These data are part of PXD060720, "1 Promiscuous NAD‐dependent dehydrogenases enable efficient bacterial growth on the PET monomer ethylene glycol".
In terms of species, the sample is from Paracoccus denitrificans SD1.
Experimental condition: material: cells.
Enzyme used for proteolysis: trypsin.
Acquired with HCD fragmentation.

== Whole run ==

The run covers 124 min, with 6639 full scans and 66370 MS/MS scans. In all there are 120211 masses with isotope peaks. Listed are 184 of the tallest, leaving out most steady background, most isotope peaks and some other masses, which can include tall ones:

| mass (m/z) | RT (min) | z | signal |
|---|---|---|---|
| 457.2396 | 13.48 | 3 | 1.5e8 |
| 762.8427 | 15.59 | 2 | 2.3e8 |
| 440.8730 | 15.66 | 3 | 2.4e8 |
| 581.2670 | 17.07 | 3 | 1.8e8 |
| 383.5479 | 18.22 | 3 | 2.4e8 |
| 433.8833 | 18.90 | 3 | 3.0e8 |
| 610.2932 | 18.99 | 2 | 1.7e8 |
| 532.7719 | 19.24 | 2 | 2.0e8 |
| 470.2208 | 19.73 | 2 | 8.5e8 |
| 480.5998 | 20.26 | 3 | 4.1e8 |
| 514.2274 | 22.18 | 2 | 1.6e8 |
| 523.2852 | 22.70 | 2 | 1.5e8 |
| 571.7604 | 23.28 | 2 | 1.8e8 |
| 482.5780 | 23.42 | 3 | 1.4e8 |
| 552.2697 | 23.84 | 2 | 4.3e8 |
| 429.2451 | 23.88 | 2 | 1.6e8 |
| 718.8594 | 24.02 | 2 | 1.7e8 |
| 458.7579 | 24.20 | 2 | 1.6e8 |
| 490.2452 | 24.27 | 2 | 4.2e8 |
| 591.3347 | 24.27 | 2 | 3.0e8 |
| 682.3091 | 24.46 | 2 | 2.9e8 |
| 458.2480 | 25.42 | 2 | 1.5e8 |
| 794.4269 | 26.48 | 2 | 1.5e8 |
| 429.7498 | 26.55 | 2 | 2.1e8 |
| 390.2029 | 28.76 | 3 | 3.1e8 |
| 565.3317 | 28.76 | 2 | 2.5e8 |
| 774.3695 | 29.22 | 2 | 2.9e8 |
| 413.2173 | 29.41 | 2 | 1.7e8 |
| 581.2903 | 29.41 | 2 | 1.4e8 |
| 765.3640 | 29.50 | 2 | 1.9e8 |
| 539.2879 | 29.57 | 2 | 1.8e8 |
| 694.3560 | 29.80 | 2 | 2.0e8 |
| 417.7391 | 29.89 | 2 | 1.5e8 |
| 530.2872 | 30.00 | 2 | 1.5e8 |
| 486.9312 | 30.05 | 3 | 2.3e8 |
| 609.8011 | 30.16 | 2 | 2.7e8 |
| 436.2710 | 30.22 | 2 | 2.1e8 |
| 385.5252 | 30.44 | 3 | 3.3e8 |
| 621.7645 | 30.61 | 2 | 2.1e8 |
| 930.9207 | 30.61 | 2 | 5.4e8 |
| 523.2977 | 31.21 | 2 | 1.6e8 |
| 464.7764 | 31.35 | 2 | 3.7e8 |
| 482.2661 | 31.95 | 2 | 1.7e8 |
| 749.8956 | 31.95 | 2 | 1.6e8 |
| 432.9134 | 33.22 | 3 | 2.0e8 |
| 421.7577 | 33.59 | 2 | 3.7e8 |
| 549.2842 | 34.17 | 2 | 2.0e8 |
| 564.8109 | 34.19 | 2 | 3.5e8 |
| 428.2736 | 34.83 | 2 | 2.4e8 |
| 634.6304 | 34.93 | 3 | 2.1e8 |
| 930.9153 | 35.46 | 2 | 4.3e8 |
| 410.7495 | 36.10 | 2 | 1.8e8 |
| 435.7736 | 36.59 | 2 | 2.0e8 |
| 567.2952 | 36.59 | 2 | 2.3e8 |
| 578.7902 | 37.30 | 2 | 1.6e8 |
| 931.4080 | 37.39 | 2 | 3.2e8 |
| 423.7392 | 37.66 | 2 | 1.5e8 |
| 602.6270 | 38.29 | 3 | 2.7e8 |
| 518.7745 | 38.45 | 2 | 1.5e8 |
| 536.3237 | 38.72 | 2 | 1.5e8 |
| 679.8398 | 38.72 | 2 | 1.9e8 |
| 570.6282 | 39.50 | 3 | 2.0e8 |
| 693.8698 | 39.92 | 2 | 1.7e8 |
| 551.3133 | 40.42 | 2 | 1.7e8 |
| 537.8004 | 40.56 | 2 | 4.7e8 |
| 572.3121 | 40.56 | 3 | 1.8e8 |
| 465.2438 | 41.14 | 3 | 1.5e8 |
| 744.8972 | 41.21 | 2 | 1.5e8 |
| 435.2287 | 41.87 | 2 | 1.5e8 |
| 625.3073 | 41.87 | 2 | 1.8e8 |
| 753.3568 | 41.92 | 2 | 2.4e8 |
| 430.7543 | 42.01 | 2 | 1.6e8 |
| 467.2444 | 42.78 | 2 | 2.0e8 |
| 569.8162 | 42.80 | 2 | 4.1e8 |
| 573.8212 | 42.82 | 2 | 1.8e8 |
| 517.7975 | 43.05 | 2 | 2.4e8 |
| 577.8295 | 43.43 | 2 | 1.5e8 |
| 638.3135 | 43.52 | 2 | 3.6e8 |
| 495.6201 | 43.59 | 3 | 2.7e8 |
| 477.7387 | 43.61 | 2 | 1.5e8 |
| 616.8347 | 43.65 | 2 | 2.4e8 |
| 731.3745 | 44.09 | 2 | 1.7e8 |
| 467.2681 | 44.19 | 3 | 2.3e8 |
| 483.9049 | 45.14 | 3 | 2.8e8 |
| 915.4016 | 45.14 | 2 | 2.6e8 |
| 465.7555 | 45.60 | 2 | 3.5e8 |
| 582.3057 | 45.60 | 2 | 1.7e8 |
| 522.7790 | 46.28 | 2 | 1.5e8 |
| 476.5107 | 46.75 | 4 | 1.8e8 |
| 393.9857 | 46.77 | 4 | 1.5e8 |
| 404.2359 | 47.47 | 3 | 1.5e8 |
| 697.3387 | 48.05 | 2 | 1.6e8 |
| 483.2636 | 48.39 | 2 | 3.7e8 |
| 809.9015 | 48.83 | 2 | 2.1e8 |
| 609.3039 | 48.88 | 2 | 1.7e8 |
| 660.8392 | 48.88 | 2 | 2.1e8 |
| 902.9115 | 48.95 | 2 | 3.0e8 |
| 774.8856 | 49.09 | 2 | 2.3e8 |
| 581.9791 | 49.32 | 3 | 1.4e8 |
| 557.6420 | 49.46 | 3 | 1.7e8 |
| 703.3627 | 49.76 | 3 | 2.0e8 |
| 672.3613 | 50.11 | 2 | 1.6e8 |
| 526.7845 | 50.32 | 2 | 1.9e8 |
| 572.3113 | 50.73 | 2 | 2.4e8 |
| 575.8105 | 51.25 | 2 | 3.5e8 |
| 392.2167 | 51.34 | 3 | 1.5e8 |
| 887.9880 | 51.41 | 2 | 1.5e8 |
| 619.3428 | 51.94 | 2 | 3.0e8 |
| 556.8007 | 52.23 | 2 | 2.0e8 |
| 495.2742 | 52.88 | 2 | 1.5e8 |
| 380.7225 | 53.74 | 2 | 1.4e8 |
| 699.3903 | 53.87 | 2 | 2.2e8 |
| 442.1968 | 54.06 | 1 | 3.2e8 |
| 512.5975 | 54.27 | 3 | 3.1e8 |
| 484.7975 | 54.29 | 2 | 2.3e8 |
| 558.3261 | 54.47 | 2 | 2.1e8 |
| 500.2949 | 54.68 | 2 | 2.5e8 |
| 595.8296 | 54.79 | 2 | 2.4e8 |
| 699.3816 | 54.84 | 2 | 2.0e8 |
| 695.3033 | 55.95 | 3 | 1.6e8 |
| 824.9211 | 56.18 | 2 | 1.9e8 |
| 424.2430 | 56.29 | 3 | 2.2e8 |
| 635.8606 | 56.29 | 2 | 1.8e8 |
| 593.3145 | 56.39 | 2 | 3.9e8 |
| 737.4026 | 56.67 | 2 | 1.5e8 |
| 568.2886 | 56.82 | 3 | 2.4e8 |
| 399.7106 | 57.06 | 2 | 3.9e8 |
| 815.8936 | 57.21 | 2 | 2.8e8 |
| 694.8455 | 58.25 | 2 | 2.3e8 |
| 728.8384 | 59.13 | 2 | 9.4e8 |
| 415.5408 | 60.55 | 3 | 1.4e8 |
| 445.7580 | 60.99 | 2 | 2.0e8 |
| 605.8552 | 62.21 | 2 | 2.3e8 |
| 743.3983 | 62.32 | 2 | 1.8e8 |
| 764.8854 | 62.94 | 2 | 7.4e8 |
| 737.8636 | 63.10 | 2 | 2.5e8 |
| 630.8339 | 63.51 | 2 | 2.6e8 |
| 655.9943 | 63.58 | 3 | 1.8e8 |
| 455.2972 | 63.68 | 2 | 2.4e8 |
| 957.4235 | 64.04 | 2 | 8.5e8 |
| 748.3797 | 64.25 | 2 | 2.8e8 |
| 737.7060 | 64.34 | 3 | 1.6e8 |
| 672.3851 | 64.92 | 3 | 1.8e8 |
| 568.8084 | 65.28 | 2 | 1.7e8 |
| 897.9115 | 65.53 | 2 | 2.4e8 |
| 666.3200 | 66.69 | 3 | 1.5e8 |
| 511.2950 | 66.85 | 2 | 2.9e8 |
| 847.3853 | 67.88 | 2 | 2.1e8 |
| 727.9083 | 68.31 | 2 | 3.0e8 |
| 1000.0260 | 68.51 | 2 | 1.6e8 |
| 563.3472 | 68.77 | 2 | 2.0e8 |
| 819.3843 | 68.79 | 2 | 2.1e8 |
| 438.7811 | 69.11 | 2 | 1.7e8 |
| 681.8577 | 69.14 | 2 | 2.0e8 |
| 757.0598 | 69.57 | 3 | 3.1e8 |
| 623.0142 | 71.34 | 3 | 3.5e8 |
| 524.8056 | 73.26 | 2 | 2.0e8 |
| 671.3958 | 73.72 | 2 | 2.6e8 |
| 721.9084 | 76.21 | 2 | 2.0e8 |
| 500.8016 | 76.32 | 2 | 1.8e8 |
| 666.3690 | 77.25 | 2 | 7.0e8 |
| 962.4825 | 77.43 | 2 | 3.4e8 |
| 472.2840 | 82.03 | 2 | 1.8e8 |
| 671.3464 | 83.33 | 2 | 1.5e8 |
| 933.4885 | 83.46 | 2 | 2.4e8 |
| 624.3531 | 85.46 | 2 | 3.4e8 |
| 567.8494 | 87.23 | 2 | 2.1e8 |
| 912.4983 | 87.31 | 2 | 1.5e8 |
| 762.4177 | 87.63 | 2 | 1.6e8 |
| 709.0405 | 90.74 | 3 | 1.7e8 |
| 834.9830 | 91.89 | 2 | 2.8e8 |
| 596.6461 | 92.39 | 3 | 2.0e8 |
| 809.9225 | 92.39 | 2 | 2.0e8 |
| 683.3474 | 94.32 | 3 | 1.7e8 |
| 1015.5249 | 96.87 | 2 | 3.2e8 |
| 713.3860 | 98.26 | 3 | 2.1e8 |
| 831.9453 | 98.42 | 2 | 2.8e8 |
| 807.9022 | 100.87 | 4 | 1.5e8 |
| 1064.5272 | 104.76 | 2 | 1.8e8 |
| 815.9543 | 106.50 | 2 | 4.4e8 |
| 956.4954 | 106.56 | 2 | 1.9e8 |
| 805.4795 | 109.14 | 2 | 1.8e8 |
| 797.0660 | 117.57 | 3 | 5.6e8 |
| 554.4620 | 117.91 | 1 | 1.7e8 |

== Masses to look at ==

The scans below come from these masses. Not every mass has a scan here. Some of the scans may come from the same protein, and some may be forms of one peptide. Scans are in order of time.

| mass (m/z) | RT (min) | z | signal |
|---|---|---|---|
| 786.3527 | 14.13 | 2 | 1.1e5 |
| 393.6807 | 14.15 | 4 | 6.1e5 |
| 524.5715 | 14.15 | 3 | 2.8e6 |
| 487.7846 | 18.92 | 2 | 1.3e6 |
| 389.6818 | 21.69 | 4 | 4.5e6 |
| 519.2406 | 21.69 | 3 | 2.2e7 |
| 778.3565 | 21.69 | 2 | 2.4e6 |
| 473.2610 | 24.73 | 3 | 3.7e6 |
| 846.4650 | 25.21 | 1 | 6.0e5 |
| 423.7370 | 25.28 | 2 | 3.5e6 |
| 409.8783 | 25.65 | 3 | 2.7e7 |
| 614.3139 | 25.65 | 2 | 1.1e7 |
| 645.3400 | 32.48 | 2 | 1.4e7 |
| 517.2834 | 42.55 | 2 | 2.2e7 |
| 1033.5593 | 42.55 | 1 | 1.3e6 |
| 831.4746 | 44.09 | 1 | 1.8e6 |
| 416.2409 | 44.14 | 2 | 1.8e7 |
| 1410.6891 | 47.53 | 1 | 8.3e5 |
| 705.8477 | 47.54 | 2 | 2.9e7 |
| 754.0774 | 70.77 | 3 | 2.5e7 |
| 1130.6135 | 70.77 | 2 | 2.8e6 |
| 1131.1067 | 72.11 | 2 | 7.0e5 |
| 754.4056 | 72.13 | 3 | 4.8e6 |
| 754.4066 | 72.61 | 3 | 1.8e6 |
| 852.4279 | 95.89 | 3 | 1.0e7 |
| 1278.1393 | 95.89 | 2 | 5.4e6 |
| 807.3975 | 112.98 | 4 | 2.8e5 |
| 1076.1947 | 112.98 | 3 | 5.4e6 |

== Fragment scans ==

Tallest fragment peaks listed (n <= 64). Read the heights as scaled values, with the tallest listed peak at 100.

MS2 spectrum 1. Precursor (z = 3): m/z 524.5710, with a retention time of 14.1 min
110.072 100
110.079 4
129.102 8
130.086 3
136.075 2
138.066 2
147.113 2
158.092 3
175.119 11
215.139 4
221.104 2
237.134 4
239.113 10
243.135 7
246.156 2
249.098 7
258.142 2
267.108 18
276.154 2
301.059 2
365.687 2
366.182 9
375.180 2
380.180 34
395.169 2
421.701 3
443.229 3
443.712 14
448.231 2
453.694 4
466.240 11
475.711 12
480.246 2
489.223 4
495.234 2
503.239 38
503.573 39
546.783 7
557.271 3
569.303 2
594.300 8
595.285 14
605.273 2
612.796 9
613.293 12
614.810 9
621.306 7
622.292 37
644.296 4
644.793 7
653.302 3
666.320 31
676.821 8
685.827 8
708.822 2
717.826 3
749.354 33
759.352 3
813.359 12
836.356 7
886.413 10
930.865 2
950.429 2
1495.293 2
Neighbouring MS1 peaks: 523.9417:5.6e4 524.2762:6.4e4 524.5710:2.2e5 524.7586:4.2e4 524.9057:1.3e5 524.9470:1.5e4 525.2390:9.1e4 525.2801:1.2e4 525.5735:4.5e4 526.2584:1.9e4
Match: HEQGAVHM[Oxidation]AEGYAR
How sure: almost certain
Source protein: Acetolactate synthase (Pden_2169, A1B417)
Identified fragments: Imm-H 110.072, Imm-Y 136.075, y(1)-17 158.092, y(1) 175.119, VH internal 237.134, a(2) 239.113, y(2) 246.156, b(2)-18 249.098, b(2) 267.108, b(7)^2 380.180, b(3) 395.169, y(8)-64^2 443.712, y(4)-18 448.231, b(8)^2 453.694, y(4) 466.240, y(8)^2 475.711, prec-64^3 503.239, prec-64^3 13C 503.573, a(6) 594.300, y(5) 595.285, b(6)-17 605.273, y(12)-64^2 621.306, b(6) 622.292, y(12)-18^2 644.296, y(12)-17^2 644.793, y(12)^2 653.302, y(6) 666.320, y(13)-64^2 685.827, y(13)-18^2 708.822, y(13)^2 717.826, y(7)-64 749.354, b(7) 759.352, y(7) 813.359, y(8)-64 886.413

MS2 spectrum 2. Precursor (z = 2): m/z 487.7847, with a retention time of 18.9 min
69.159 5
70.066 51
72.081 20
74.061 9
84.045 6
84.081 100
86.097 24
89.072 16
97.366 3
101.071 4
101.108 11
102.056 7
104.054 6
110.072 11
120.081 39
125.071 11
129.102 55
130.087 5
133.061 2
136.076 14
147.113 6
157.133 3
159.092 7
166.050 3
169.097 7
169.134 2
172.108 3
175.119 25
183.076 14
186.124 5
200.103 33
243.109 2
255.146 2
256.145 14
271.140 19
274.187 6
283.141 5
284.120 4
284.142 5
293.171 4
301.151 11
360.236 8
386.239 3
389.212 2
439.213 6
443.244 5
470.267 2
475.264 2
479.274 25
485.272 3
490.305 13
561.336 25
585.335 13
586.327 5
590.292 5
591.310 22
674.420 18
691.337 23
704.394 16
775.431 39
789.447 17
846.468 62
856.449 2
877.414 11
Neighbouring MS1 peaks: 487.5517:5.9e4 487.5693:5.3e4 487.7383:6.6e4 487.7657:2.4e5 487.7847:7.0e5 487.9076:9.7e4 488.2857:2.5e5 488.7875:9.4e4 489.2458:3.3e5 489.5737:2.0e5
Match: KGDLATITR
How sure: almost certain
Source protein: Acetolactate synthase (Pden_2169, A1B417)
Identified fragments: Imm-T 74.061, Imm-K-17 84.081, Imm-L/I 86.097, a(1) 101.108, b(2)-17 169.097, y(1) 175.119, b(2) 186.124, b(3)-18 283.141, b(3) 301.151, prec-17^2 479.274, b(5) 485.272, y(5) 561.336, y(6) 674.420, y(7) 789.447, y(8) 846.468

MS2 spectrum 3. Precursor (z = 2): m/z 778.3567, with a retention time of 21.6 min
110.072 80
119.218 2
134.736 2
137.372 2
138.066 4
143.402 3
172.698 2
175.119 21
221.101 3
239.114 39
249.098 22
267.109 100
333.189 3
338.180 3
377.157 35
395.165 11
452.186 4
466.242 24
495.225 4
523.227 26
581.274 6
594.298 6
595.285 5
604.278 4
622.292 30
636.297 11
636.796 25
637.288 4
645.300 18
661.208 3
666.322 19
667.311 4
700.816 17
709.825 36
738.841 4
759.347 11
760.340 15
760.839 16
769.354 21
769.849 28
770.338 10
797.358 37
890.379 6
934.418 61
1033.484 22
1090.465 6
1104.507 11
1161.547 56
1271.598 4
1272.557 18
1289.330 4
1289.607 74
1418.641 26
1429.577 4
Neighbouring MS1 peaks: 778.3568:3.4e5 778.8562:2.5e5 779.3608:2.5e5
Relative to scan 1, this peptide measures about 15.99 Da lighter. Recurring here: scan 1's b(2), b(3), b(6), b(7), y(1), y(4), y(5) and y(6). Shifted by that mass, divided by the ion's charge: scan 1's y(7) to 797.358, y(12)^2 to 645.300, y(13)^2 to 709.825.
Match: HEQGAVHMAEGYAR
How sure: almost certain
Source protein: Acetolactate synthase (Pden_2169, A1B417)
Identified fragments: Imm-H 110.072, y(1) 175.119, a(2) 239.114, b(2)-18 249.098, b(2) 267.109, b(3)-18 377.157, b(3) 395.165, b(4) 452.186, y(4) 466.242, a(5) 495.225, b(5) 523.227, y(11)^2 581.274, a(6) 594.298, y(5) 595.285, b(6)-18 604.278, b(6) 622.292, y(12)-18^2 636.297, y(12)-17^2 636.796, y(12)^2 645.300, y(6) 666.322, y(13)-18^2 700.816, y(13)^2 709.825, b(7) 759.347, prec-18^2 769.354, prec-17^2 769.849, y(7) 797.358, b(8) 890.379, y(8) 934.418, y(9) 1033.484, b(10) 1090.465, y(10) 1104.507, y(11) 1161.547, y(12)-18 1271.598, y(12)-17 1272.557, y(12) 1289.607, y(13) 1418.641

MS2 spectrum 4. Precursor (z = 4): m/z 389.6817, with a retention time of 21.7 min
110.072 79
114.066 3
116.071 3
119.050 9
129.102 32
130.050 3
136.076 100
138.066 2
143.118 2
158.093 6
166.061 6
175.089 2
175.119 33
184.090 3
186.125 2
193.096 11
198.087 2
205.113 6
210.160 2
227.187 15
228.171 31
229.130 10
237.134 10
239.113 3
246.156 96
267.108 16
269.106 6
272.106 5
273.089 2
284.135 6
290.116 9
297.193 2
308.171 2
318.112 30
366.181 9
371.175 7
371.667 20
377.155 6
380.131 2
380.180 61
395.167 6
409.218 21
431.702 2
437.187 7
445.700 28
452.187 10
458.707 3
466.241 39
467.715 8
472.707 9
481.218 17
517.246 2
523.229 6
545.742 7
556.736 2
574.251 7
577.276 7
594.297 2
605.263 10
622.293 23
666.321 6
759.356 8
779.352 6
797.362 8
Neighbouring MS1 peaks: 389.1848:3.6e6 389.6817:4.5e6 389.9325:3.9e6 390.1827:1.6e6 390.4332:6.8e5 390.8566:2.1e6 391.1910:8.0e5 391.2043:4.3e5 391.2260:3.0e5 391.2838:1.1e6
Same neutral mass as scan 3, at another charge and at about the same time. Recurring here: scan 3's b(4), b(5), b(6), b(7), y(1), y(4), y(6) and y(7).
Match: HEQGAVHMAEGYAR
How sure: almost certain
Source protein: Acetolactate synthase (Pden_2169, A1B417)
Identified fragments: Imm-H 110.072, Imm-Y 136.076, y(1)-17 158.093, y(1) 175.119, b(3)^2 198.087, y(3)^2 205.113, y(2)-17 229.130, VH internal 237.134, a(2) 239.113, y(2) 246.156, b(2) 267.108, HM internal 269.106, AVH internal 308.171, b(7)-18^2 371.175, b(7)-17^2 371.667, b(3)-18 377.155, b(7)^2 380.180, b(3) 395.167, y(3) 409.218, b(8)-17^2 437.187, b(8)^2 445.700, b(4) 452.187, y(8)-18^2 458.707, y(4) 466.241, y(8)^2 467.715, b(9)-17^2 472.707, b(9)^2 481.218, y(9)^2 517.246, b(5) 523.229, b(10)^2 545.742, b(11)^2 574.251, y(5)-18 577.276, a(6) 594.297, b(6)-17 605.263, b(6) 622.293, y(6) 666.321, b(7) 759.356, y(7)-18 779.352, y(7) 797.362

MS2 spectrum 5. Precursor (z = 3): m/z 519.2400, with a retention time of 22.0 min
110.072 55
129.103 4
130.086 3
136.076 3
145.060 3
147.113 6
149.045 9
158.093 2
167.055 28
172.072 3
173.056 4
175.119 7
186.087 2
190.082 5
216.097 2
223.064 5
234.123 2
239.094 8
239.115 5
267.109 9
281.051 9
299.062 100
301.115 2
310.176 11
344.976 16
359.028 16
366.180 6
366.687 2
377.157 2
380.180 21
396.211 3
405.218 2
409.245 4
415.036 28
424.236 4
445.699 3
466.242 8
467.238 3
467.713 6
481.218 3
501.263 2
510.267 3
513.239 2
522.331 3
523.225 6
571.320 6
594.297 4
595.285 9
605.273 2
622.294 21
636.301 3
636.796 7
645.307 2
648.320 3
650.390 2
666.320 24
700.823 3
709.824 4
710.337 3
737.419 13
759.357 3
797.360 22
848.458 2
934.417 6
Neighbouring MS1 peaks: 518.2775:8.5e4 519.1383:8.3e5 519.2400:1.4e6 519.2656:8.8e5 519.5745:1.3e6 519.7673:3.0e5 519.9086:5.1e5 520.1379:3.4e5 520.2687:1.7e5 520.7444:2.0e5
Same neutral mass as scan 4, in a different charge state and at about the same time. The peaks in common include scan 4's b(7)^2, b(8)^2, b(9)^2, y(1), y(4), y(6), y(7) and y(8)^2.
Match: HEQGAVHMAEGYAR
How sure: almost certain
Source protein: Acetolactate synthase (Pden_2169, A1B417)
Identified fragments: Imm-H 110.072, Imm-Y 136.076, y(1)-17 158.093, y(1) 175.119, QG internal 186.087, a(2) 239.115, b(2) 267.109, b(3)-18 377.157, b(7)^2 380.180, b(8)^2 445.699, y(4) 466.242, y(8)^2 467.713, b(9)^2 481.218, prec-18^3 513.239, b(5) 523.225, a(6) 594.297, y(5) 595.285, b(6)-17 605.273, b(6) 622.294, y(12)-18^2 636.301, y(12)-17^2 636.796, y(12)^2 645.307, y(6) 666.320, y(13)-18^2 700.823, y(13)^2 709.824, b(7) 759.357, y(7) 797.360, y(8) 934.417

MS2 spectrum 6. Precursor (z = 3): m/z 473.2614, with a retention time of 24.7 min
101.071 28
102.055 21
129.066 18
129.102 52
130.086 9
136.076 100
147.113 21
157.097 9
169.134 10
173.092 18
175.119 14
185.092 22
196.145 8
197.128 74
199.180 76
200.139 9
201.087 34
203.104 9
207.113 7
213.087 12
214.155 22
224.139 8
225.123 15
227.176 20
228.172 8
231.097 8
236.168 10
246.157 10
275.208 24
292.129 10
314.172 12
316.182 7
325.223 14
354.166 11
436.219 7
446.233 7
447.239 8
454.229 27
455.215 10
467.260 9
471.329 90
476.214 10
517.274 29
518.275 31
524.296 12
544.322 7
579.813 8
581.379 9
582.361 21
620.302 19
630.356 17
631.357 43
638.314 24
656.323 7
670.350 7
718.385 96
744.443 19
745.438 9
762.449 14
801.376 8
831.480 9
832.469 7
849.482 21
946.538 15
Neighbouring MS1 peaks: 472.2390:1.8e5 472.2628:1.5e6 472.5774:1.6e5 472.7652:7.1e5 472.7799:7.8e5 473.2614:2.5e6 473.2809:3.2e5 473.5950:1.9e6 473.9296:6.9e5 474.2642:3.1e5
Match: QIETPSYQPVKK
How sure: almost certain
Source protein: Acetolactate synthase (Pden_2169, A1B417)
Identified fragments: a(1) 101.071, Imm-E 102.055, y(1)-18 129.102, y(1)-17 130.086, Imm-Y 136.076, y(1) 147.113, PS-28 internal 157.097, PV-28 internal 169.134, PS internal 185.092, PV internal 197.128, ET-28 internal 203.104, ET-18 internal 213.087, a(2) 214.155, b(2)-18 224.139, b(2)-17 225.123, VK internal 228.172, ET internal 231.097, y(4)^2 236.168, y(2) 275.208, YQ internal 292.129, PVK internal 325.223, b(3)-17 354.166, b(4)-18 454.229, b(4)-17 455.215, prec-18^3 467.260, y(4) 471.329, PSYQ internal 476.214, y(9)^2 524.296, y(10)-18^2 579.813, y(5)-17 582.361, b(6)-18 638.314, b(6) 656.323, y(6) 762.449, b(7)-18 801.376, y(7) 849.482, y(8) 946.538

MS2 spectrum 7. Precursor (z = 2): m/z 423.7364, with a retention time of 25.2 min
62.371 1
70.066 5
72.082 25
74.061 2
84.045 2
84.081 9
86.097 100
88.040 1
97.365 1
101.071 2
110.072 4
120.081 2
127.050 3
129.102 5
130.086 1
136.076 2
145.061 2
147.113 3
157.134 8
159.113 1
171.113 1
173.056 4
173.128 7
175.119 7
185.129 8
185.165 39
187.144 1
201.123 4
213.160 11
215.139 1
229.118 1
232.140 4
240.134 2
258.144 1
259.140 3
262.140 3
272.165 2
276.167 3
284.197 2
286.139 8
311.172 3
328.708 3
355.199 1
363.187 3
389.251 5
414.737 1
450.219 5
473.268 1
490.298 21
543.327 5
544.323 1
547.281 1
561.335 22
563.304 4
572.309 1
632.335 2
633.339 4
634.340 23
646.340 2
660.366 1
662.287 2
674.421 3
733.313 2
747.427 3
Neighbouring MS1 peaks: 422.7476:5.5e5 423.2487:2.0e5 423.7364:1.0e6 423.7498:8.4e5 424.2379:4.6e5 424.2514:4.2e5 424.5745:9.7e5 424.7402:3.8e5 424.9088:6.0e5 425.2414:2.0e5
Against scan 2, the neutral mass is about 128.10 Da lighter. Recurring here: scan 2's y(1), y(5) and y(6). Moved by the same mass: scan 2's b(3) to 173.056 (b(2) here).
Match: GDLATITR
How sure: almost certain
Source protein: Acetolactate synthase (Pden_2169, A1B417)
Identified fragments: Imm-T 74.061, Imm-L/I 86.097, Imm-D 88.040, a(2) 145.061, LA-28 internal 157.134, b(2) 173.056, y(1) 175.119, LA internal 185.129, TI-28 internal 187.144, DL-28 internal 201.123, TI internal 215.139, DL internal 229.118, a(3) 258.144, y(2)-17 259.140, y(5)-18^2 272.165, y(2) 276.167, b(3) 286.139, y(6)-18^2 328.708, y(3) 389.251, prec-18^2 414.737, y(4)-17 473.268, y(4) 490.298, y(5)-18 543.327, y(5) 561.335, y(6) 674.421
Probably mixed in: VIALSTDK, 2+, precursor 423.75. Ions: y(1) 147.113, b(2) 213.160, y(2) 262.140, b(3) 284.197, y(3) 363.187, y(4) 450.219, y(5) 563.304, y(6) 634.340, y(7) 747.427

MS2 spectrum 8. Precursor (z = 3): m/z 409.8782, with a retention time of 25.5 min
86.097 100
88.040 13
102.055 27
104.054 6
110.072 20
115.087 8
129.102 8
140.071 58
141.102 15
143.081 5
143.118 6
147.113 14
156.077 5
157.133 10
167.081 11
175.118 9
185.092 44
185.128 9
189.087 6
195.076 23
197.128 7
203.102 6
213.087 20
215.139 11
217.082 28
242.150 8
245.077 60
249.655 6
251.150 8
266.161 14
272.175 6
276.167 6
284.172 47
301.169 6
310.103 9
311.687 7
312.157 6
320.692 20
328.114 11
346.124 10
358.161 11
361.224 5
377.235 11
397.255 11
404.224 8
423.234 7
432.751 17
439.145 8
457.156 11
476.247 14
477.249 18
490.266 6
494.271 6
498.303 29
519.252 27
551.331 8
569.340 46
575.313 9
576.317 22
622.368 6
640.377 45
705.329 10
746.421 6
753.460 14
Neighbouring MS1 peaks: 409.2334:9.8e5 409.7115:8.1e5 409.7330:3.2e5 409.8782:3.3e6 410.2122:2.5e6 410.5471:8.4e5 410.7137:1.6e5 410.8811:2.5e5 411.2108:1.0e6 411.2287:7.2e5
Match: ETDELAATIHK
How sure: almost certain
Source protein: Acetolactate synthase (Pden_2169, A1B417)
Identified fragments: Imm-L/I 86.097, Imm-D 88.040, a(1) 102.055, Imm-H 110.072, AA-28 internal 115.087, y(1)-18 129.102, AA internal 143.081, y(1) 147.113, LA-28 internal 157.133, LA internal 185.128, TD-28 internal 189.087, TI-18 internal 197.128, a(2) 203.102, b(2)-18 213.087, TI internal 215.139, TD internal 217.082, DE internal 245.077, y(4)^2 249.655, IH internal 251.150, y(2)-18 266.161, y(5)-18^2 276.167, y(2) 284.172, y(6)-18^2 311.687, y(6)^2 320.692, b(3)-18 328.114, b(3) 346.124, DEL internal 358.161, y(7)^2 377.235, y(3) 397.255, ATIH internal 423.234, y(8)-18^2 432.751, b(4)-18 457.156, y(9)-18^2 490.266, y(4) 498.303, y(5)-18 551.331, y(5) 569.340, y(6)-18 622.368, y(6) 640.377, y(7) 753.460

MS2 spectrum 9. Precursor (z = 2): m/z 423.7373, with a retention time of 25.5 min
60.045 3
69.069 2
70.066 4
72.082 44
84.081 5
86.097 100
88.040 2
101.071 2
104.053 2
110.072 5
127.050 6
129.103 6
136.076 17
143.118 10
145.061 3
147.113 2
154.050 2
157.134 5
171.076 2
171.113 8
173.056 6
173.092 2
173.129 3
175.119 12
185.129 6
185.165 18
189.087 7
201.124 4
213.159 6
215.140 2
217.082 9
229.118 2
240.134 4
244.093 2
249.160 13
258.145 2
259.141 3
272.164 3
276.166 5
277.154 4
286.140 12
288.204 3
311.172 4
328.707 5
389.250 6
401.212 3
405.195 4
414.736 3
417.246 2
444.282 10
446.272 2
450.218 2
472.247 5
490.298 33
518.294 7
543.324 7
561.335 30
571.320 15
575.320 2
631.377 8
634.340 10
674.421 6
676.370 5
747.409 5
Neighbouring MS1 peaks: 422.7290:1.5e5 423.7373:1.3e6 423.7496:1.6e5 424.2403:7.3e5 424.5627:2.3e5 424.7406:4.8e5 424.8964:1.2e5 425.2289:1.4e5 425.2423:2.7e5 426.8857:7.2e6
The same precursor as scan 7 and at about the same time. The peaks in common include that scan's b(2), b(3), y(1), y(2), y(3), y(4), y(5) and y(6).
Match: GDLATITR
How sure: almost certain
Source protein: Acetolactate synthase (Pden_2169, A1B417)
Identified fragments: Imm-L/I 86.097, Imm-D 88.040, a(2) 145.061, LA-28 internal 157.134, b(2) 173.056, AT internal 173.092, y(1) 175.119, LA internal 185.129, DL-28 internal 201.124, TI internal 215.140, DL internal 229.118, a(3) 258.145, y(2)-17 259.141, y(5)-18^2 272.164, y(2) 276.166, b(3) 286.140, y(6)-18^2 328.707, y(3) 389.250, prec-18^2 414.736, y(4) 490.298, y(5)-18 543.324, y(5) 561.335, y(6) 674.421

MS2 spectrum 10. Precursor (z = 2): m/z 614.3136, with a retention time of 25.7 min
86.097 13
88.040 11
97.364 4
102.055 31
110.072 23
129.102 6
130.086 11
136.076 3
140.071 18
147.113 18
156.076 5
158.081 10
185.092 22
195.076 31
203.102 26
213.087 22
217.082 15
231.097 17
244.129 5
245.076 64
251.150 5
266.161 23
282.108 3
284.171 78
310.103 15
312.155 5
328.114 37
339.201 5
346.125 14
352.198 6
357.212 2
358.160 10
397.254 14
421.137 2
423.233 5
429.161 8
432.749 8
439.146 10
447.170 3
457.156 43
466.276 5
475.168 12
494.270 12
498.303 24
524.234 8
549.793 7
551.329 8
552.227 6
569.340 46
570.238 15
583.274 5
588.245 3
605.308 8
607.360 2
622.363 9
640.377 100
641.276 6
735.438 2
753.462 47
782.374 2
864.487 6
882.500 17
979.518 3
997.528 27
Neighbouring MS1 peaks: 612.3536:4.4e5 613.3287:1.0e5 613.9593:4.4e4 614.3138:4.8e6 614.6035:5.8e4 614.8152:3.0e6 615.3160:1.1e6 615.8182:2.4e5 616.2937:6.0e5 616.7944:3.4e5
Same neutral mass as scan 8, in a different charge state and at about the same time. The peaks in common include that scan's b(3), y(1), y(2), y(3), y(4), y(5), y(6) and y(7).
Match: ETDELAATIHK
How sure: almost certain
Source protein: Acetolactate synthase (Pden_2169, A1B417)
Identified fragments: Imm-L/I 86.097, Imm-D 88.040, a(1) 102.055, Imm-H 110.072, y(1)-18 129.102, y(1)-17 130.086, y(1) 147.113, a(2) 203.102, b(2)-18 213.087, TD internal 217.082, b(2) 231.097, AAT internal 244.129, DE internal 245.076, IH internal 251.150, y(2)-18 266.161, y(2) 284.171, b(3)-18 328.114, b(3) 346.125, TIH internal 352.198, LAAT internal 357.212, DEL internal 358.160, y(3) 397.254, ATIH internal 423.233, y(8)-18^2 432.749, a(4) 447.170, b(4)-18 457.156, b(4) 475.168, y(4) 498.303, y(10)^2 549.793, y(5)-18 551.329, y(5) 569.340, b(5)-18 570.238, b(5) 588.245, prec-18^2 605.308, y(6)-18 622.363, y(6) 640.377, b(6)-18 641.276, y(7) 753.462, y(8)-18 864.487, y(8) 882.500, y(9)-18 979.518, y(9) 997.528

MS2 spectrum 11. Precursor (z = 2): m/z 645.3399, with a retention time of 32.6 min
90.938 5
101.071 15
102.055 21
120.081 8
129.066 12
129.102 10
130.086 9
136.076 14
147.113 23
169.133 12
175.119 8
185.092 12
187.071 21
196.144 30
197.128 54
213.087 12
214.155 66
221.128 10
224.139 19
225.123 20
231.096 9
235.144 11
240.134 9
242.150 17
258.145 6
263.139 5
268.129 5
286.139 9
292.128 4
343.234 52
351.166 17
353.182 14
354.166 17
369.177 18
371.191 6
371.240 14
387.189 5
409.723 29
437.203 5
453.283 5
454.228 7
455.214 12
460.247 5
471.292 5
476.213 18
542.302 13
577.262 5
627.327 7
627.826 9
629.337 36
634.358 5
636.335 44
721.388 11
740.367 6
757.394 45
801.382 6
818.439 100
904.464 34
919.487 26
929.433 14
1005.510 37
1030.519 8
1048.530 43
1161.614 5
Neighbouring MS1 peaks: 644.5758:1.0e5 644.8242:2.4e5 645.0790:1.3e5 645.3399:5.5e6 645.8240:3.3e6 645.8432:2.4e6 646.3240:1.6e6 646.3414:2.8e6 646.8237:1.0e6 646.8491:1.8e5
Relative to scan 6, the neutral mass is about 128.10 Da lighter. Recurring here: scan 6's y(1). Moved by the same mass, divided by the ion's charge: scan 6's y(4) to 343.234 (y(3) here), y(6) to 634.358 (y(5) here), y(7) to 721.388 (y(6) here), y(8) to 818.439 (y(7) here), y(9)^2 to 460.247 (y(8)^2 here).
Match: QIETPSYQPVK
How sure: almost certain
Source protein: Acetolactate synthase (Pden_2169, A1B417)
Identified fragments: a(1) 101.071, Imm-E 102.055, y(1)-18 129.102, y(1)-17 130.086, Imm-Y 136.076, y(1) 147.113, PV-28 internal 169.133, PS internal 185.092, PV internal 197.128, ET-18 internal 213.087, a(2) 214.155, b(2)-18 224.139, b(2)-17 225.123, ET internal 231.096, b(2) 242.150, YQ internal 292.128, y(3) 343.234, b(3)-18 353.182, b(3)-17 354.166, b(3) 371.191, y(7)^2 409.723, y(4)-18 453.283, b(4)-18 454.228, b(4)-17 455.214, y(8)^2 460.247, y(4) 471.292, PSYQ internal 476.213, y(5) 634.358, prec-18^2 636.335, y(6) 721.388, b(7)-18 801.382, y(7) 818.439, y(8) 919.487, b(8)-18 929.433, y(9)-18 1030.519, y(9) 1048.530, y(10) 1161.614
Probably mixed in: EGVTFQSGNPVR, 2+, precursor 645.82. Ions: y(1) 175.119, b(2) 187.071, b(3) 286.139, y(3) 371.240, b(4) 387.189, y(5) 542.302, y(6) 629.337, y(7) 757.394, y(8) 904.464, y(9) 1005.510

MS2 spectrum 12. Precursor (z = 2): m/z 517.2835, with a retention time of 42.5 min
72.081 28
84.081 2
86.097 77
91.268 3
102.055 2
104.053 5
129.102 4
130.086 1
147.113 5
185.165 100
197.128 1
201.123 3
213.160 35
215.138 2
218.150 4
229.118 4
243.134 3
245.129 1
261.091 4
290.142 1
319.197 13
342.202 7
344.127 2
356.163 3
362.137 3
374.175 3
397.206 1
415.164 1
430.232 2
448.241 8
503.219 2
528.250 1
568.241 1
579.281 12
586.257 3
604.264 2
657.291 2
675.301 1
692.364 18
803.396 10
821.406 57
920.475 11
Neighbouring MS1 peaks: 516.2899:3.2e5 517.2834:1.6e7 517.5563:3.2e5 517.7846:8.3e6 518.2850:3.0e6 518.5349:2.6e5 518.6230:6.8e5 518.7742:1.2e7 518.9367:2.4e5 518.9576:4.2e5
Match: LVELMETAK
How sure: almost certain
Source protein: Acetolactate synthase (Pden_2169, A1B417)
Identified fragments: Imm-V 72.081, Imm-K-17 84.081, Imm-L/I 86.097, Imm-E 102.055, Imm-M 104.053, y(1)-18 129.102, y(1)-17 130.086, y(1) 147.113, a(2) 185.165, y(2)-17 201.123, b(2) 213.160, EL-28 internal 215.138, y(2) 218.150, VE internal 229.118, EL internal 243.134, LM internal 245.129, ME internal 261.091, y(5)^2 290.142, y(3) 319.197, b(3) 342.202, MET-18 internal 344.127, ELM-18 internal 356.163, MET internal 362.137, ELM internal 374.175, y(4)-18 430.232, y(4) 448.241, ELME internal 503.219, y(5) 579.281, y(6) 692.364, y(7)-18 803.396, y(7) 821.406, y(8) 920.475

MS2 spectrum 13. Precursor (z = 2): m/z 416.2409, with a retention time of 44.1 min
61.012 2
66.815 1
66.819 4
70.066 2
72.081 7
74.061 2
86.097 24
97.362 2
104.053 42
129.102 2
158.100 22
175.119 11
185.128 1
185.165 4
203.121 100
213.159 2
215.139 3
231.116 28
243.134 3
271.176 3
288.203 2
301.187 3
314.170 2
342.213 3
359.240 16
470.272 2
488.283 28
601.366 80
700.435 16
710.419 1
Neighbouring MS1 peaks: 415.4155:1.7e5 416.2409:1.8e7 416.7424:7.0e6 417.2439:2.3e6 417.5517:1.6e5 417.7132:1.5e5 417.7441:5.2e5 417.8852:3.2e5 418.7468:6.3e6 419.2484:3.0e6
Match: MVIEALR
How sure: almost certain
Source protein: Acetolactate synthase (Pden_2169, A1B417)
Identified fragments: Imm-V 72.081, Imm-L/I 86.097, Imm-M 104.053, y(1) 175.119, AL internal 185.128, VI-28 internal 185.165, a(2) 203.121, VI internal 213.159, IE-28 internal 215.139, b(2) 231.116, IE internal 243.134, y(2)-17 271.176, y(2) 288.203, y(5)^2 301.187, IEA internal 314.170, y(3)-17 342.213, y(3) 359.240, y(4)-18 470.272, y(4) 488.283, y(5) 601.366, y(6) 700.435

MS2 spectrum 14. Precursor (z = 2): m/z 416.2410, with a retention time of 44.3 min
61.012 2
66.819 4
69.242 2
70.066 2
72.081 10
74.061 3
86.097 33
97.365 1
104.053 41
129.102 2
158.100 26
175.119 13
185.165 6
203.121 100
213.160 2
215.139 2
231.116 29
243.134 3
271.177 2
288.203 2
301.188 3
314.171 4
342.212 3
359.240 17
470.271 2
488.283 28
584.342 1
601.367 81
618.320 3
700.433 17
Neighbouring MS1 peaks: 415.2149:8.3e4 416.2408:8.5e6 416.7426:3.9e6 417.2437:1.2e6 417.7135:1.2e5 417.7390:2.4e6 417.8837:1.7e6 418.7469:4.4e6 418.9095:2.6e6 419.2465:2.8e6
The same precursor as scan 13 and at about the same time. The peaks in common include that scan's b(2), y(1), y(2), y(3), y(4), y(5), y(5)^2 and y(6).
Match: MVIEALR
How sure: almost certain
Source protein: Acetolactate synthase (Pden_2169, A1B417)
Identified fragments: Imm-V 72.081, Imm-L/I 86.097, Imm-M 104.053, y(1) 175.119, VI-28 internal 185.165, a(2) 203.121, VI internal 213.160, IE-28 internal 215.139, b(2) 231.116, IE internal 243.134, y(2)-17 271.177, y(2) 288.203, y(5)^2 301.188, IEA internal 314.171, y(3)-17 342.212, y(3) 359.240, y(4)-18 470.271, y(4) 488.283, y(5)-17 584.342, y(5) 601.367, y(6) 700.433

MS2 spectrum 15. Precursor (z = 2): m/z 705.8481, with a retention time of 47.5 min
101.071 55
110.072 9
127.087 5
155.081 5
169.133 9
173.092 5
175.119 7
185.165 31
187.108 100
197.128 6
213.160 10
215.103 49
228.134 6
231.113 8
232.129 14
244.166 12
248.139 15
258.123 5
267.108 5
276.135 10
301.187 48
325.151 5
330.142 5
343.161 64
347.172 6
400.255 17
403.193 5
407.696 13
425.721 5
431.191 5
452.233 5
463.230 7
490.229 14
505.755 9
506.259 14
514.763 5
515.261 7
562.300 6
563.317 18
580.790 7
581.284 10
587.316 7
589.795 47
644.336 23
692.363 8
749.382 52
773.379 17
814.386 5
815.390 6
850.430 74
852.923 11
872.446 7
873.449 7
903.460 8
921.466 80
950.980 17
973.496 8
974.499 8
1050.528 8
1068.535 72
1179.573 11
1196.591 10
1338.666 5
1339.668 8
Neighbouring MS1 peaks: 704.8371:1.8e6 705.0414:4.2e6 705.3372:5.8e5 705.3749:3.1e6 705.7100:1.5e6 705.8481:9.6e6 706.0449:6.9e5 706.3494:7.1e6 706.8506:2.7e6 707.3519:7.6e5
Match: DVQFATGEYVGPK
How sure: almost certain
Source protein: Acetolactate synthase (Pden_2169, A1B417)
Identified fragments: Imm-Q 101.071, GP-28 internal 127.087, GP internal 155.081, AT internal 173.092, a(2) 187.108, b(2) 215.103, VQ internal 228.134, y(2) 244.166, QF-28 internal 248.139, QF internal 276.135, y(3) 301.187, b(3)-18 325.151, b(3) 343.161, QFA internal 347.172, y(4) 400.255, y(8)^2 425.721, y(9)-18^2 452.233, b(4) 490.229, y(5) 563.317, y(11)-18^2 589.795, y(6) 692.363, y(7) 749.382, y(8) 850.430, y(9)-18 903.460, y(9) 921.466, y(10)-18 1050.528, y(10) 1068.535, y(11)-17 1179.573, y(11) 1196.591
Probably mixed in: IVPVHEVHDLTVEGPSVER, 3+, precursor 704.71. Ions: y(1) 175.119, b(2) 213.160, y(5) 587.316, y(6) 644.336, y(7) 773.379, y(8) 872.446, y(9) 973.496, y(12) 1338.666

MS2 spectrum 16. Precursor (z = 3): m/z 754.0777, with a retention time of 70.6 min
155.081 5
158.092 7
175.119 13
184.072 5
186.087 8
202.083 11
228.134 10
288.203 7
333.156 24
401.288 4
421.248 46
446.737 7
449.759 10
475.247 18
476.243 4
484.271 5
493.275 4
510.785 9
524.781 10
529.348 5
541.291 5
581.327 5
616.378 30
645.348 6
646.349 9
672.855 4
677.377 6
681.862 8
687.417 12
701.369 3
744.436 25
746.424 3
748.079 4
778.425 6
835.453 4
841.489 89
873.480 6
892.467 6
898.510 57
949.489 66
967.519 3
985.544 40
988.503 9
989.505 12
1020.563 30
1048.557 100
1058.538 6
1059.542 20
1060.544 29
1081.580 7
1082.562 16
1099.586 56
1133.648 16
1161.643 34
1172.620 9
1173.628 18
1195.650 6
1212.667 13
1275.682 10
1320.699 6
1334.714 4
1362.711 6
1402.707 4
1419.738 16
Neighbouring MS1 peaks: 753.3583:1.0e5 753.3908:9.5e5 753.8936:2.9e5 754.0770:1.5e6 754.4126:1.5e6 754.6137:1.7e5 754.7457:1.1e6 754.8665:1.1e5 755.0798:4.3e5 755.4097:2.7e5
Match: RPIFYTGGGVINSGPGASQLLR
How sure: almost certain
Source protein: Acetolactate synthase (Pden_2169, A1B417)
Identified fragments: GP internal 155.081, y(1)-17 158.092, y(1) 175.119, NS-18 internal 184.072, NS internal 202.083, IN internal 228.134, y(2) 288.203, y(3) 401.288, y(8)^2 421.248, b(8)^2 446.737, y(9)^2 449.759, b(9)^2 475.247, y(10)-18^2 484.271, y(10)^2 493.275, b(10)^2 524.781, y(4) 529.348, y(11)-18^2 541.291, b(11)^2 581.327, y(5) 616.378, b(13)-18^2 672.855, b(5) 677.377, b(13)^2 681.862, y(6) 687.417, b(14)-18^2 701.369, y(7) 744.436, prec-18^3 748.079, b(6) 778.425, b(7) 835.453, y(8) 841.489, b(8) 892.467, y(9) 898.510, b(9) 949.489, y(10) 985.544, a(10) 1020.563, b(10) 1048.557, y(11)-18 1081.580, y(11)-17 1082.562, y(11) 1099.586, a(11) 1133.648, b(11) 1161.643, y(12)-17 1195.650, y(12) 1212.667, b(12) 1275.682, a(13) 1334.714, b(13) 1362.711, b(14)-17 1402.707, b(14) 1419.738

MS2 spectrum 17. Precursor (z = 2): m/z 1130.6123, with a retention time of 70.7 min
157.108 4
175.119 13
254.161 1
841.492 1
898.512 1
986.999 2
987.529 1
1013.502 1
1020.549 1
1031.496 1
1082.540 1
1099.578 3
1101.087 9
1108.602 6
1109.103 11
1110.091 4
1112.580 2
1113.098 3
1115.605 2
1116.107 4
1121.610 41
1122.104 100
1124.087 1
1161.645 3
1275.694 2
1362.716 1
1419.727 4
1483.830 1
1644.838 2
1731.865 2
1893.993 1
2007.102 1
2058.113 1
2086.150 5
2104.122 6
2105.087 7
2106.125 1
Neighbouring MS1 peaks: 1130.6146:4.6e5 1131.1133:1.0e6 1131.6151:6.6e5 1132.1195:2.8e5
The same neutral mass as scan 16, in a different charge state and at about the same time. Recurring here: that scan's b(11), b(12), b(13), b(14), y(1), y(8), y(9) and y(11).
Match: RPIFYTGGGVINSGPGASQLLR
How sure: almost certain
Source protein: Acetolactate synthase (Pden_2169, A1B417)
Identified fragments: y(1)-18 157.108, y(1) 175.119, b(2) 254.161, y(8) 841.492, y(9) 898.512, b(20)^2 986.999, y(11)-17 1082.540, y(11) 1099.578, prec-18^2 1121.610, prec-17^2 1122.104, b(11) 1161.645, b(12) 1275.694, b(13) 1362.716, b(14) 1419.727, b(17) 1644.838, b(18) 1731.865, y(19) 1893.993, y(20) 2007.102, y(21) 2104.122

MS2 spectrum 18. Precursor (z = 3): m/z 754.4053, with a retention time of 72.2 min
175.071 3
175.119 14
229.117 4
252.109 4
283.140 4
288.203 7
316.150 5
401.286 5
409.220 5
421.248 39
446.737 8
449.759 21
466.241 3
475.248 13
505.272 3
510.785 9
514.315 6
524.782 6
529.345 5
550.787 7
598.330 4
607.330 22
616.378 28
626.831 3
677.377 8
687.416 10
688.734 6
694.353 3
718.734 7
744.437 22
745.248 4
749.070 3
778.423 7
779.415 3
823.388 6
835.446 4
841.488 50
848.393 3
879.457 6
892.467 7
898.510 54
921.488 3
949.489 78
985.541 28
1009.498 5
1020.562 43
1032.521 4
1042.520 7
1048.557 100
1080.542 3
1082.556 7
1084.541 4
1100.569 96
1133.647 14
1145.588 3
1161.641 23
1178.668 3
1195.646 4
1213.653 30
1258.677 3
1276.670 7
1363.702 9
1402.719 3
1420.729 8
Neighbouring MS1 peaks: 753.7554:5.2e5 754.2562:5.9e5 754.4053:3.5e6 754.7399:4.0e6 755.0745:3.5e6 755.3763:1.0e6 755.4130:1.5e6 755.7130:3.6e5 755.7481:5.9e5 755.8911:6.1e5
Compared with scan 16, this peptide measures about 0.98 Da heavier. Shared peaks include scan 16's y(5), y(6), y(7), y(8), y(8)^2, y(9), y(9)^2 and y(10). Moved by the same mass: scan 16's b(12) to 1276.670, b(13) to 1363.702, b(14) to 1420.729, y(11) to 1100.569, y(12) to 1213.653.
Match: RPIFYTGGGVIN[Deamidated]SGPGASQLLR
How sure: almost certain
Source protein: Acetolactate synthase (Pden_2169, A1B417)
Identified fragments: y(1) 175.119, IN[Deamidated] internal 229.117, GPGA internal 283.140, y(2) 288.203, IN[Deamidated]S internal 316.150, y(3) 401.286, b(7)-18^2 409.220, y(8)^2 421.248, b(8)^2 446.737, y(9)^2 449.759, b(9)-18^2 466.241, b(9)^2 475.248, b(4) 514.315, b(10)^2 524.782, y(4) 529.345, y(11)^2 550.787, y(12)-18^2 598.330, y(12)^2 607.330, y(5) 616.378, b(5) 677.377, y(6) 687.416, y(7) 744.437, b(6) 778.423, b(7) 835.446, y(8) 841.488, b(8) 892.467, y(9) 898.510, a(9) 921.488, b(9) 949.489, y(10) 985.541, a(10) 1020.562, b(10) 1048.557, y(11)-18 1082.556, y(11) 1100.569, a(11) 1133.647, b(11) 1161.641, y(12)-18 1195.646, y(12) 1213.653, b(12) 1276.670, b(13) 1363.702, b(14)-18 1402.719, b(14) 1420.729

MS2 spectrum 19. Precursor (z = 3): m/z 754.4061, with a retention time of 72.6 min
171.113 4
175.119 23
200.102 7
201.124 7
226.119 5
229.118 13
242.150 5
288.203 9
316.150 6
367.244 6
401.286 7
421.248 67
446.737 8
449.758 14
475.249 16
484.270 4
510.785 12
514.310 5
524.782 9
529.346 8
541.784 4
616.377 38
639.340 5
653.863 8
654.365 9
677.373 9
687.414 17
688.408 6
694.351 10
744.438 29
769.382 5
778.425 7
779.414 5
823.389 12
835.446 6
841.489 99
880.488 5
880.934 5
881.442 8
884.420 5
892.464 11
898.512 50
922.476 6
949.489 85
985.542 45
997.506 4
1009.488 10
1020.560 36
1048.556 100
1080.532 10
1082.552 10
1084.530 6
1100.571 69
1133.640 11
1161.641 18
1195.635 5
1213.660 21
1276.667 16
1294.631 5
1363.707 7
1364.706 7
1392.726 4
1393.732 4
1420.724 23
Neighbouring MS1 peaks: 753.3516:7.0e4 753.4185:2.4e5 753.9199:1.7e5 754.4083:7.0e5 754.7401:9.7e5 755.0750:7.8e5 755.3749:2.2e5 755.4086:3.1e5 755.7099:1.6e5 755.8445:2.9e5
The same precursor as scan 18 and at about the same time. Shared peaks include scan 18's y(7), y(8), y(8)^2, y(9), y(9)^2, y(10), y(11) and y(12).
Match: RPIFYTGGGVIN[Deamidated]SGPGASQLLR
How sure: almost certain
Source protein: Acetolactate synthase (Pden_2169, A1B417)
Identified fragments: y(1) 175.119, IN[Deamidated]-28 internal 201.124, PGA internal 226.119, IN[Deamidated] internal 229.118, QL internal 242.150, y(2) 288.203, IN[Deamidated]S internal 316.150, b(3) 367.244, y(3) 401.286, y(8)^2 421.248, b(8)^2 446.737, y(9)^2 449.758, b(9)^2 475.249, y(10)-18^2 484.270, b(4) 514.310, b(10)^2 524.782, y(4) 529.346, y(11)-18^2 541.784, y(5) 616.377, b(5) 677.373, y(6) 687.414, y(7) 744.438, b(6) 778.425, b(7) 835.446, y(8) 841.489, b(8) 892.464, y(9) 898.512, b(9) 949.489, y(10) 985.542, a(10) 1020.560, b(10) 1048.556, y(11)-18 1082.552, y(11) 1100.571, a(11) 1133.640, b(11) 1161.641, y(12)-18 1195.635, y(12) 1213.660, b(12) 1276.667, b(13) 1363.707, b(13) 13C 1364.706, a(14) 1392.726, a(14) 13C 1393.732, b(14) 1420.724

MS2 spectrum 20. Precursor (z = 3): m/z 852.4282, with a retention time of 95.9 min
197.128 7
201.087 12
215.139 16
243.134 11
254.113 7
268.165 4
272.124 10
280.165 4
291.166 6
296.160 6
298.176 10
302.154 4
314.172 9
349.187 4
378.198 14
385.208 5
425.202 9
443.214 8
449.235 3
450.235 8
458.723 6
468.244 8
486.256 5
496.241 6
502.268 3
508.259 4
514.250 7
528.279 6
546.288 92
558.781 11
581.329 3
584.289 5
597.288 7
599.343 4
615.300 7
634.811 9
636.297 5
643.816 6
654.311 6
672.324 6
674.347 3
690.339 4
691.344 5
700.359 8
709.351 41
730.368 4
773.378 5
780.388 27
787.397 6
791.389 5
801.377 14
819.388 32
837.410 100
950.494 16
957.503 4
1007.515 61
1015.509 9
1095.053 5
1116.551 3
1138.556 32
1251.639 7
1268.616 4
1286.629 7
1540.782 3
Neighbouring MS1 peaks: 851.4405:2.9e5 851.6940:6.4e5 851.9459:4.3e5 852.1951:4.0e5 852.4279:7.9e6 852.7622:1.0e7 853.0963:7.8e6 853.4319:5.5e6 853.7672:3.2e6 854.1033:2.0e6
Match: ELAEATGFPVTSTLMGLGAYPASGSK
How sure: almost certain
Source protein: Acetolactate synthase (Pden_2169, A1B417)
Identified fragments: PV internal 197.128, AE internal 201.087, a(2) 215.139, b(2) 243.134, AEA-18 internal 254.113, AEA internal 272.124, PVT-18 internal 280.165, y(3) 291.166, b(3)-18 296.160, PVT internal 298.176, LMG internal 302.154, b(3) 314.172, y(4) 378.198, LAEA internal 385.208, b(4)-18 425.202, b(4) 443.214, y(5) 449.235, a(5) 486.256, b(5)-18 496.241, b(5) 514.250, y(6)-18 528.279, y(6) 546.288, b(6)-18 597.288, PVTSTL internal 599.343, b(6) 615.300, b(7)-18 654.311, b(7) 672.324, y(7)-18 691.344, y(7) 709.351, y(8) 780.388, a(8) 791.389, b(8)-18 801.377, b(8) 819.388, y(9) 837.410, y(10) 950.494, y(11) 1007.515, b(10) 1015.509, b(11) 1116.551, y(12) 1138.556, y(13) 1251.639, b(13)-18 1286.629

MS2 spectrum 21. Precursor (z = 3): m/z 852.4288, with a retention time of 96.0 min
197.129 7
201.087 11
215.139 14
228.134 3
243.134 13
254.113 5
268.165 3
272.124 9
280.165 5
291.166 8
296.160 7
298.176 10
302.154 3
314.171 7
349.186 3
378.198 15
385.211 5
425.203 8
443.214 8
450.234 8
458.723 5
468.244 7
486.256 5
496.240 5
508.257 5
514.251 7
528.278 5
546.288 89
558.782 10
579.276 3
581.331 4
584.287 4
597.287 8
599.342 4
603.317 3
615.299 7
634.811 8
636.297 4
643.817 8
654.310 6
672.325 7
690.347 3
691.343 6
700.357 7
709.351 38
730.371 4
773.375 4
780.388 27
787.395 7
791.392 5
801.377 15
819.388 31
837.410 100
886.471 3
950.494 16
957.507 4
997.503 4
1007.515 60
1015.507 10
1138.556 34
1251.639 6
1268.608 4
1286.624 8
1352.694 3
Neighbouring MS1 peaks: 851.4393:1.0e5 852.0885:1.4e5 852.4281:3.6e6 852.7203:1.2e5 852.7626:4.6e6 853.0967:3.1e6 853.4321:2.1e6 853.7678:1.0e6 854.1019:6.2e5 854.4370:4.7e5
The same precursor as scan 20 and at about the same time. Shared peaks include that scan's y(6), y(7), y(8), y(9), y(10), y(11), y(12) and y(13).
Match: ELAEATGFPVTSTLMGLGAYPASGSK
How sure: almost certain
Source protein: Acetolactate synthase (Pden_2169, A1B417)
Identified fragments: PV internal 197.129, AE internal 201.087, a(2) 215.139, GLG internal 228.134, b(2) 243.134, AEA-18 internal 254.113, AEA internal 272.124, PVT-18 internal 280.165, y(3) 291.166, b(3)-18 296.160, PVT internal 298.176, LMG internal 302.154, b(3) 314.171, y(4) 378.198, LAEA internal 385.211, b(4)-18 425.203, b(4) 443.214, a(5) 486.256, b(5)-18 496.240, b(5) 514.251, y(6)-18 528.278, y(6) 546.288, b(6)-18 597.287, PVTSTL internal 599.342, b(6) 615.299, b(7)-18 654.310, b(7) 672.325, y(7)-18 691.343, y(7) 709.351, y(8) 780.388, a(8) 791.392, b(8)-18 801.377, b(8) 819.388, y(9) 837.410, y(10) 950.494, b(10)-18 997.503, y(11) 1007.515, b(10) 1015.507, y(12) 1138.556, y(13) 1251.639, b(13)-18 1286.624, y(14) 1352.694

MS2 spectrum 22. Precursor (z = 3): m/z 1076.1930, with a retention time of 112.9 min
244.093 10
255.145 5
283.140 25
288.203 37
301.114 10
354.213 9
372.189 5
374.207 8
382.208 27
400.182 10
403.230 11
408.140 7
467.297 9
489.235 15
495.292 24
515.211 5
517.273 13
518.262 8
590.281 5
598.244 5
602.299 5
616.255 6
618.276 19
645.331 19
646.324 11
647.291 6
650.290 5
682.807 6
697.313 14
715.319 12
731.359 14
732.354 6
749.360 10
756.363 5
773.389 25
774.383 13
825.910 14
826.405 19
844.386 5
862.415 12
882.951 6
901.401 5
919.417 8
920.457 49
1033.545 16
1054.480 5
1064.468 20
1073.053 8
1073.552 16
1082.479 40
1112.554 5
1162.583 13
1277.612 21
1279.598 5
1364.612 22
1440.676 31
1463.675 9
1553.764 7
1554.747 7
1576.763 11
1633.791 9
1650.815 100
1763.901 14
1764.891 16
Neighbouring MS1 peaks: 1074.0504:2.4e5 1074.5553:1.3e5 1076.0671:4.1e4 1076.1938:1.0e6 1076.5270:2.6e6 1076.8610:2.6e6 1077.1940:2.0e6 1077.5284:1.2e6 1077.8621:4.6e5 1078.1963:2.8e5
Match: DQGVDTVFGYPGGAVLPIYDEIFQQNDIR
How sure: almost certain
Source protein: Acetolactate synthase (Pden_2169, A1B417)
Identified fragments: b(2) 244.093, PGGA internal 283.140, y(2) 288.203, b(3) 301.114, a(4) 372.189, PIY internal 374.207, PGGAV internal 382.208, b(4) 400.182, y(3) 403.230, YDE internal 408.140, PIYD internal 489.235, PGGAVL internal 495.292, b(5) 515.211, y(4) 517.273, EIFQ internal 518.262, b(6)-18 598.244, b(6) 616.255, PIYDE internal 618.276, y(5) 645.331, b(7)-18 697.313, b(7) 715.319, PIYDEI internal 731.359, y(6)-17 756.363, y(6) 773.389, y(13)^2 825.910, y(13)^2 13C 826.405, b(8)-18 844.386, b(9)-18 901.401, b(9) 919.417, y(7) 920.457, y(8) 1033.545, a(10) 1054.480, b(10)-18 1064.468, y(19)^2 1073.053, y(19)^2 13C 1073.552, b(10) 1082.479, y(9) 1162.583, y(10) 1277.612, b(14) 1364.612, y(11) 1440.676, b(15) 1463.675, y(12) 1553.764, b(16) 1576.763, y(13)-17 1633.791, y(13) 1650.815, y(14) 1763.901, y(14) 13C 1764.891

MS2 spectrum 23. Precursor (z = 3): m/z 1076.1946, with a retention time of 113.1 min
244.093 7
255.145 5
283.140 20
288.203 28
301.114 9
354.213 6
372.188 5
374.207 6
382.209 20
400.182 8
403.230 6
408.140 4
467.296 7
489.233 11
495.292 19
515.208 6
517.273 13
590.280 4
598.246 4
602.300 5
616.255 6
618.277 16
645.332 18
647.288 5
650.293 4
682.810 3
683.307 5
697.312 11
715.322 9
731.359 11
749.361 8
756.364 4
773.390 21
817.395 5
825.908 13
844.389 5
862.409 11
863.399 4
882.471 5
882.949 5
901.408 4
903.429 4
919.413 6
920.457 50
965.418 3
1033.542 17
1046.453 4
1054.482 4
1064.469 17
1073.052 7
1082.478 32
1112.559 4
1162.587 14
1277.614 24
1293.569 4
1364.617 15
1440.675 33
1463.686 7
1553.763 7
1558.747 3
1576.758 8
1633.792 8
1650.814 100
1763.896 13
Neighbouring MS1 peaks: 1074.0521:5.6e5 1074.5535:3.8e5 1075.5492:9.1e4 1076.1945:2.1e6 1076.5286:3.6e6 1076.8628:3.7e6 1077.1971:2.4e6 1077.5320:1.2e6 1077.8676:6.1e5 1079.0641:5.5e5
The same precursor as scan 22 and at about the same time. The peaks in common include scan 22's y(9), y(10), y(11), y(12), y(13), y(13)^2, y(14) and y(19)^2.
Match: DQGVDTVFGYPGGAVLPIYDEIFQQNDIR
How sure: almost certain
Source protein: Acetolactate synthase (Pden_2169, A1B417)
Identified fragments: b(2) 244.093, PGGA internal 283.140, y(2) 288.203, b(3) 301.114, a(4) 372.188, PIY internal 374.207, PGGAV internal 382.209, b(4) 400.182, y(3) 403.230, YDE internal 408.140, PIYD internal 489.233, PGGAVL internal 495.292, b(5) 515.208, y(4) 517.273, b(6)-18 598.246, b(6) 616.255, PIYDE internal 618.277, y(5) 645.332, b(7)-18 697.312, b(7) 715.322, PIYDEI internal 731.359, y(6)-17 756.364, y(6) 773.390, y(13)-17^2 817.395, y(13)^2 825.908, b(8)-18 844.389, b(9)-18 901.408, y(7)-17 903.429, b(9) 919.413, y(7) 920.457, y(8) 1033.542, a(10) 1054.482, b(10)-18 1064.469, y(19)^2 1073.052, b(10) 1082.478, y(9) 1162.587, y(10) 1277.614, b(13) 1293.569, b(14) 1364.617, y(11) 1440.675, b(15) 1463.686, y(12) 1553.763, b(16)-18 1558.747, b(16) 1576.758, y(13)-17 1633.792, y(13) 1650.814, y(14) 1763.896

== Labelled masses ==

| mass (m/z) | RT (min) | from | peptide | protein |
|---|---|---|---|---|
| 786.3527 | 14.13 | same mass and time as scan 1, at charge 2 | HEQGAVHM[Oxidation]AEGYAR | Acetolactate synthase (A1B417) |
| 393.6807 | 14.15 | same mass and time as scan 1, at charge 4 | HEQGAVHM[Oxidation]AEGYAR | Acetolactate synthase (A1B417) |
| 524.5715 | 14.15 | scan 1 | HEQGAVHM[Oxidation]AEGYAR | Acetolactate synthase (A1B417) |
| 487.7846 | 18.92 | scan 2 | KGDLATITR | Acetolactate synthase (A1B417) |
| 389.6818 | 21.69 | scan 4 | HEQGAVHMAEGYAR | Acetolactate synthase (A1B417) |
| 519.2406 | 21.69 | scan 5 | HEQGAVHMAEGYAR | Acetolactate synthase (A1B417) |
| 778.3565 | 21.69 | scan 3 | HEQGAVHMAEGYAR | Acetolactate synthase (A1B417) |
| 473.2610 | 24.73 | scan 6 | QIETPSYQPVKK | Acetolactate synthase (A1B417) |
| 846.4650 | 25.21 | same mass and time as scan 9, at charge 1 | GDLATITR | Acetolactate synthase (A1B417) |
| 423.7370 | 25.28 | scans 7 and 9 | GDLATITR | Acetolactate synthase (A1B417) |
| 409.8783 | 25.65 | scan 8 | ETDELAATIHK | Acetolactate synthase (A1B417) |
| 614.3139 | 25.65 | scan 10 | ETDELAATIHK | Acetolactate synthase (A1B417) |
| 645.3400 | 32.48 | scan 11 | QIETPSYQPVK | Acetolactate synthase (A1B417) |
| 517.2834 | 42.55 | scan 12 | LVELMETAK | Acetolactate synthase (A1B417) |
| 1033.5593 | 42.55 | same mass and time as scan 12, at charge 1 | LVELMETAK | Acetolactate synthase (A1B417) |
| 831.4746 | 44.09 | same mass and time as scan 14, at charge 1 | MVIEALR | Acetolactate synthase (A1B417) |
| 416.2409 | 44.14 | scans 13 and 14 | MVIEALR | Acetolactate synthase (A1B417) |
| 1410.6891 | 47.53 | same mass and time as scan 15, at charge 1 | DVQFATGEYVGPK | Acetolactate synthase (A1B417) |
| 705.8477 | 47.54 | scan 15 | DVQFATGEYVGPK | Acetolactate synthase (A1B417) |
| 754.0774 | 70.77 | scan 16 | RPIFYTGGGVINSGPGASQLLR | Acetolactate synthase (A1B417) |
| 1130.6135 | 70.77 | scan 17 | RPIFYTGGGVINSGPGASQLLR | Acetolactate synthase (A1B417) |
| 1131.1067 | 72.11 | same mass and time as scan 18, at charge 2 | RPIFYTGGGVIN[Deamidated]SGPGASQLLR | Acetolactate synthase (A1B417) |
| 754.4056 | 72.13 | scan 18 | RPIFYTGGGVIN[Deamidated]SGPGASQLLR | Acetolactate synthase (A1B417) |
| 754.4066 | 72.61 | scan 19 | RPIFYTGGGVIN[Deamidated]SGPGASQLLR | Acetolactate synthase (A1B417) |
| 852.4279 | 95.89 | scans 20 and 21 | ELAEATGFPVTSTLMGLGAYPASGSK | Acetolactate synthase (A1B417) |
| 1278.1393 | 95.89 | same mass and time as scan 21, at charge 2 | ELAEATGFPVTSTLMGLGAYPASGSK | Acetolactate synthase (A1B417) |
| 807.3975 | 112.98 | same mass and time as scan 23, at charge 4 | DQGVDTVFGYPGGAVLPIYDEIFQQNDIR | Acetolactate synthase (A1B417) |
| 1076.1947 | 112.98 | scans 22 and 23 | DQGVDTVFGYPGGAVLPIYDEIFQQNDIR | Acetolactate synthase (A1B417) |

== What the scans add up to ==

- Scans 1, 2, 3, 4, 5, 6, 7, 8, 9, 10, 11, 12, 13, 14, 15, 16, 17, 18, 19, 20, 21, 22 and 23: 12 peptides of Acetolactate synthase (Pden_2169, A1B417). These scans cover residues 1-36, 42-55, 126-136 and 156-245 of its 575 residues.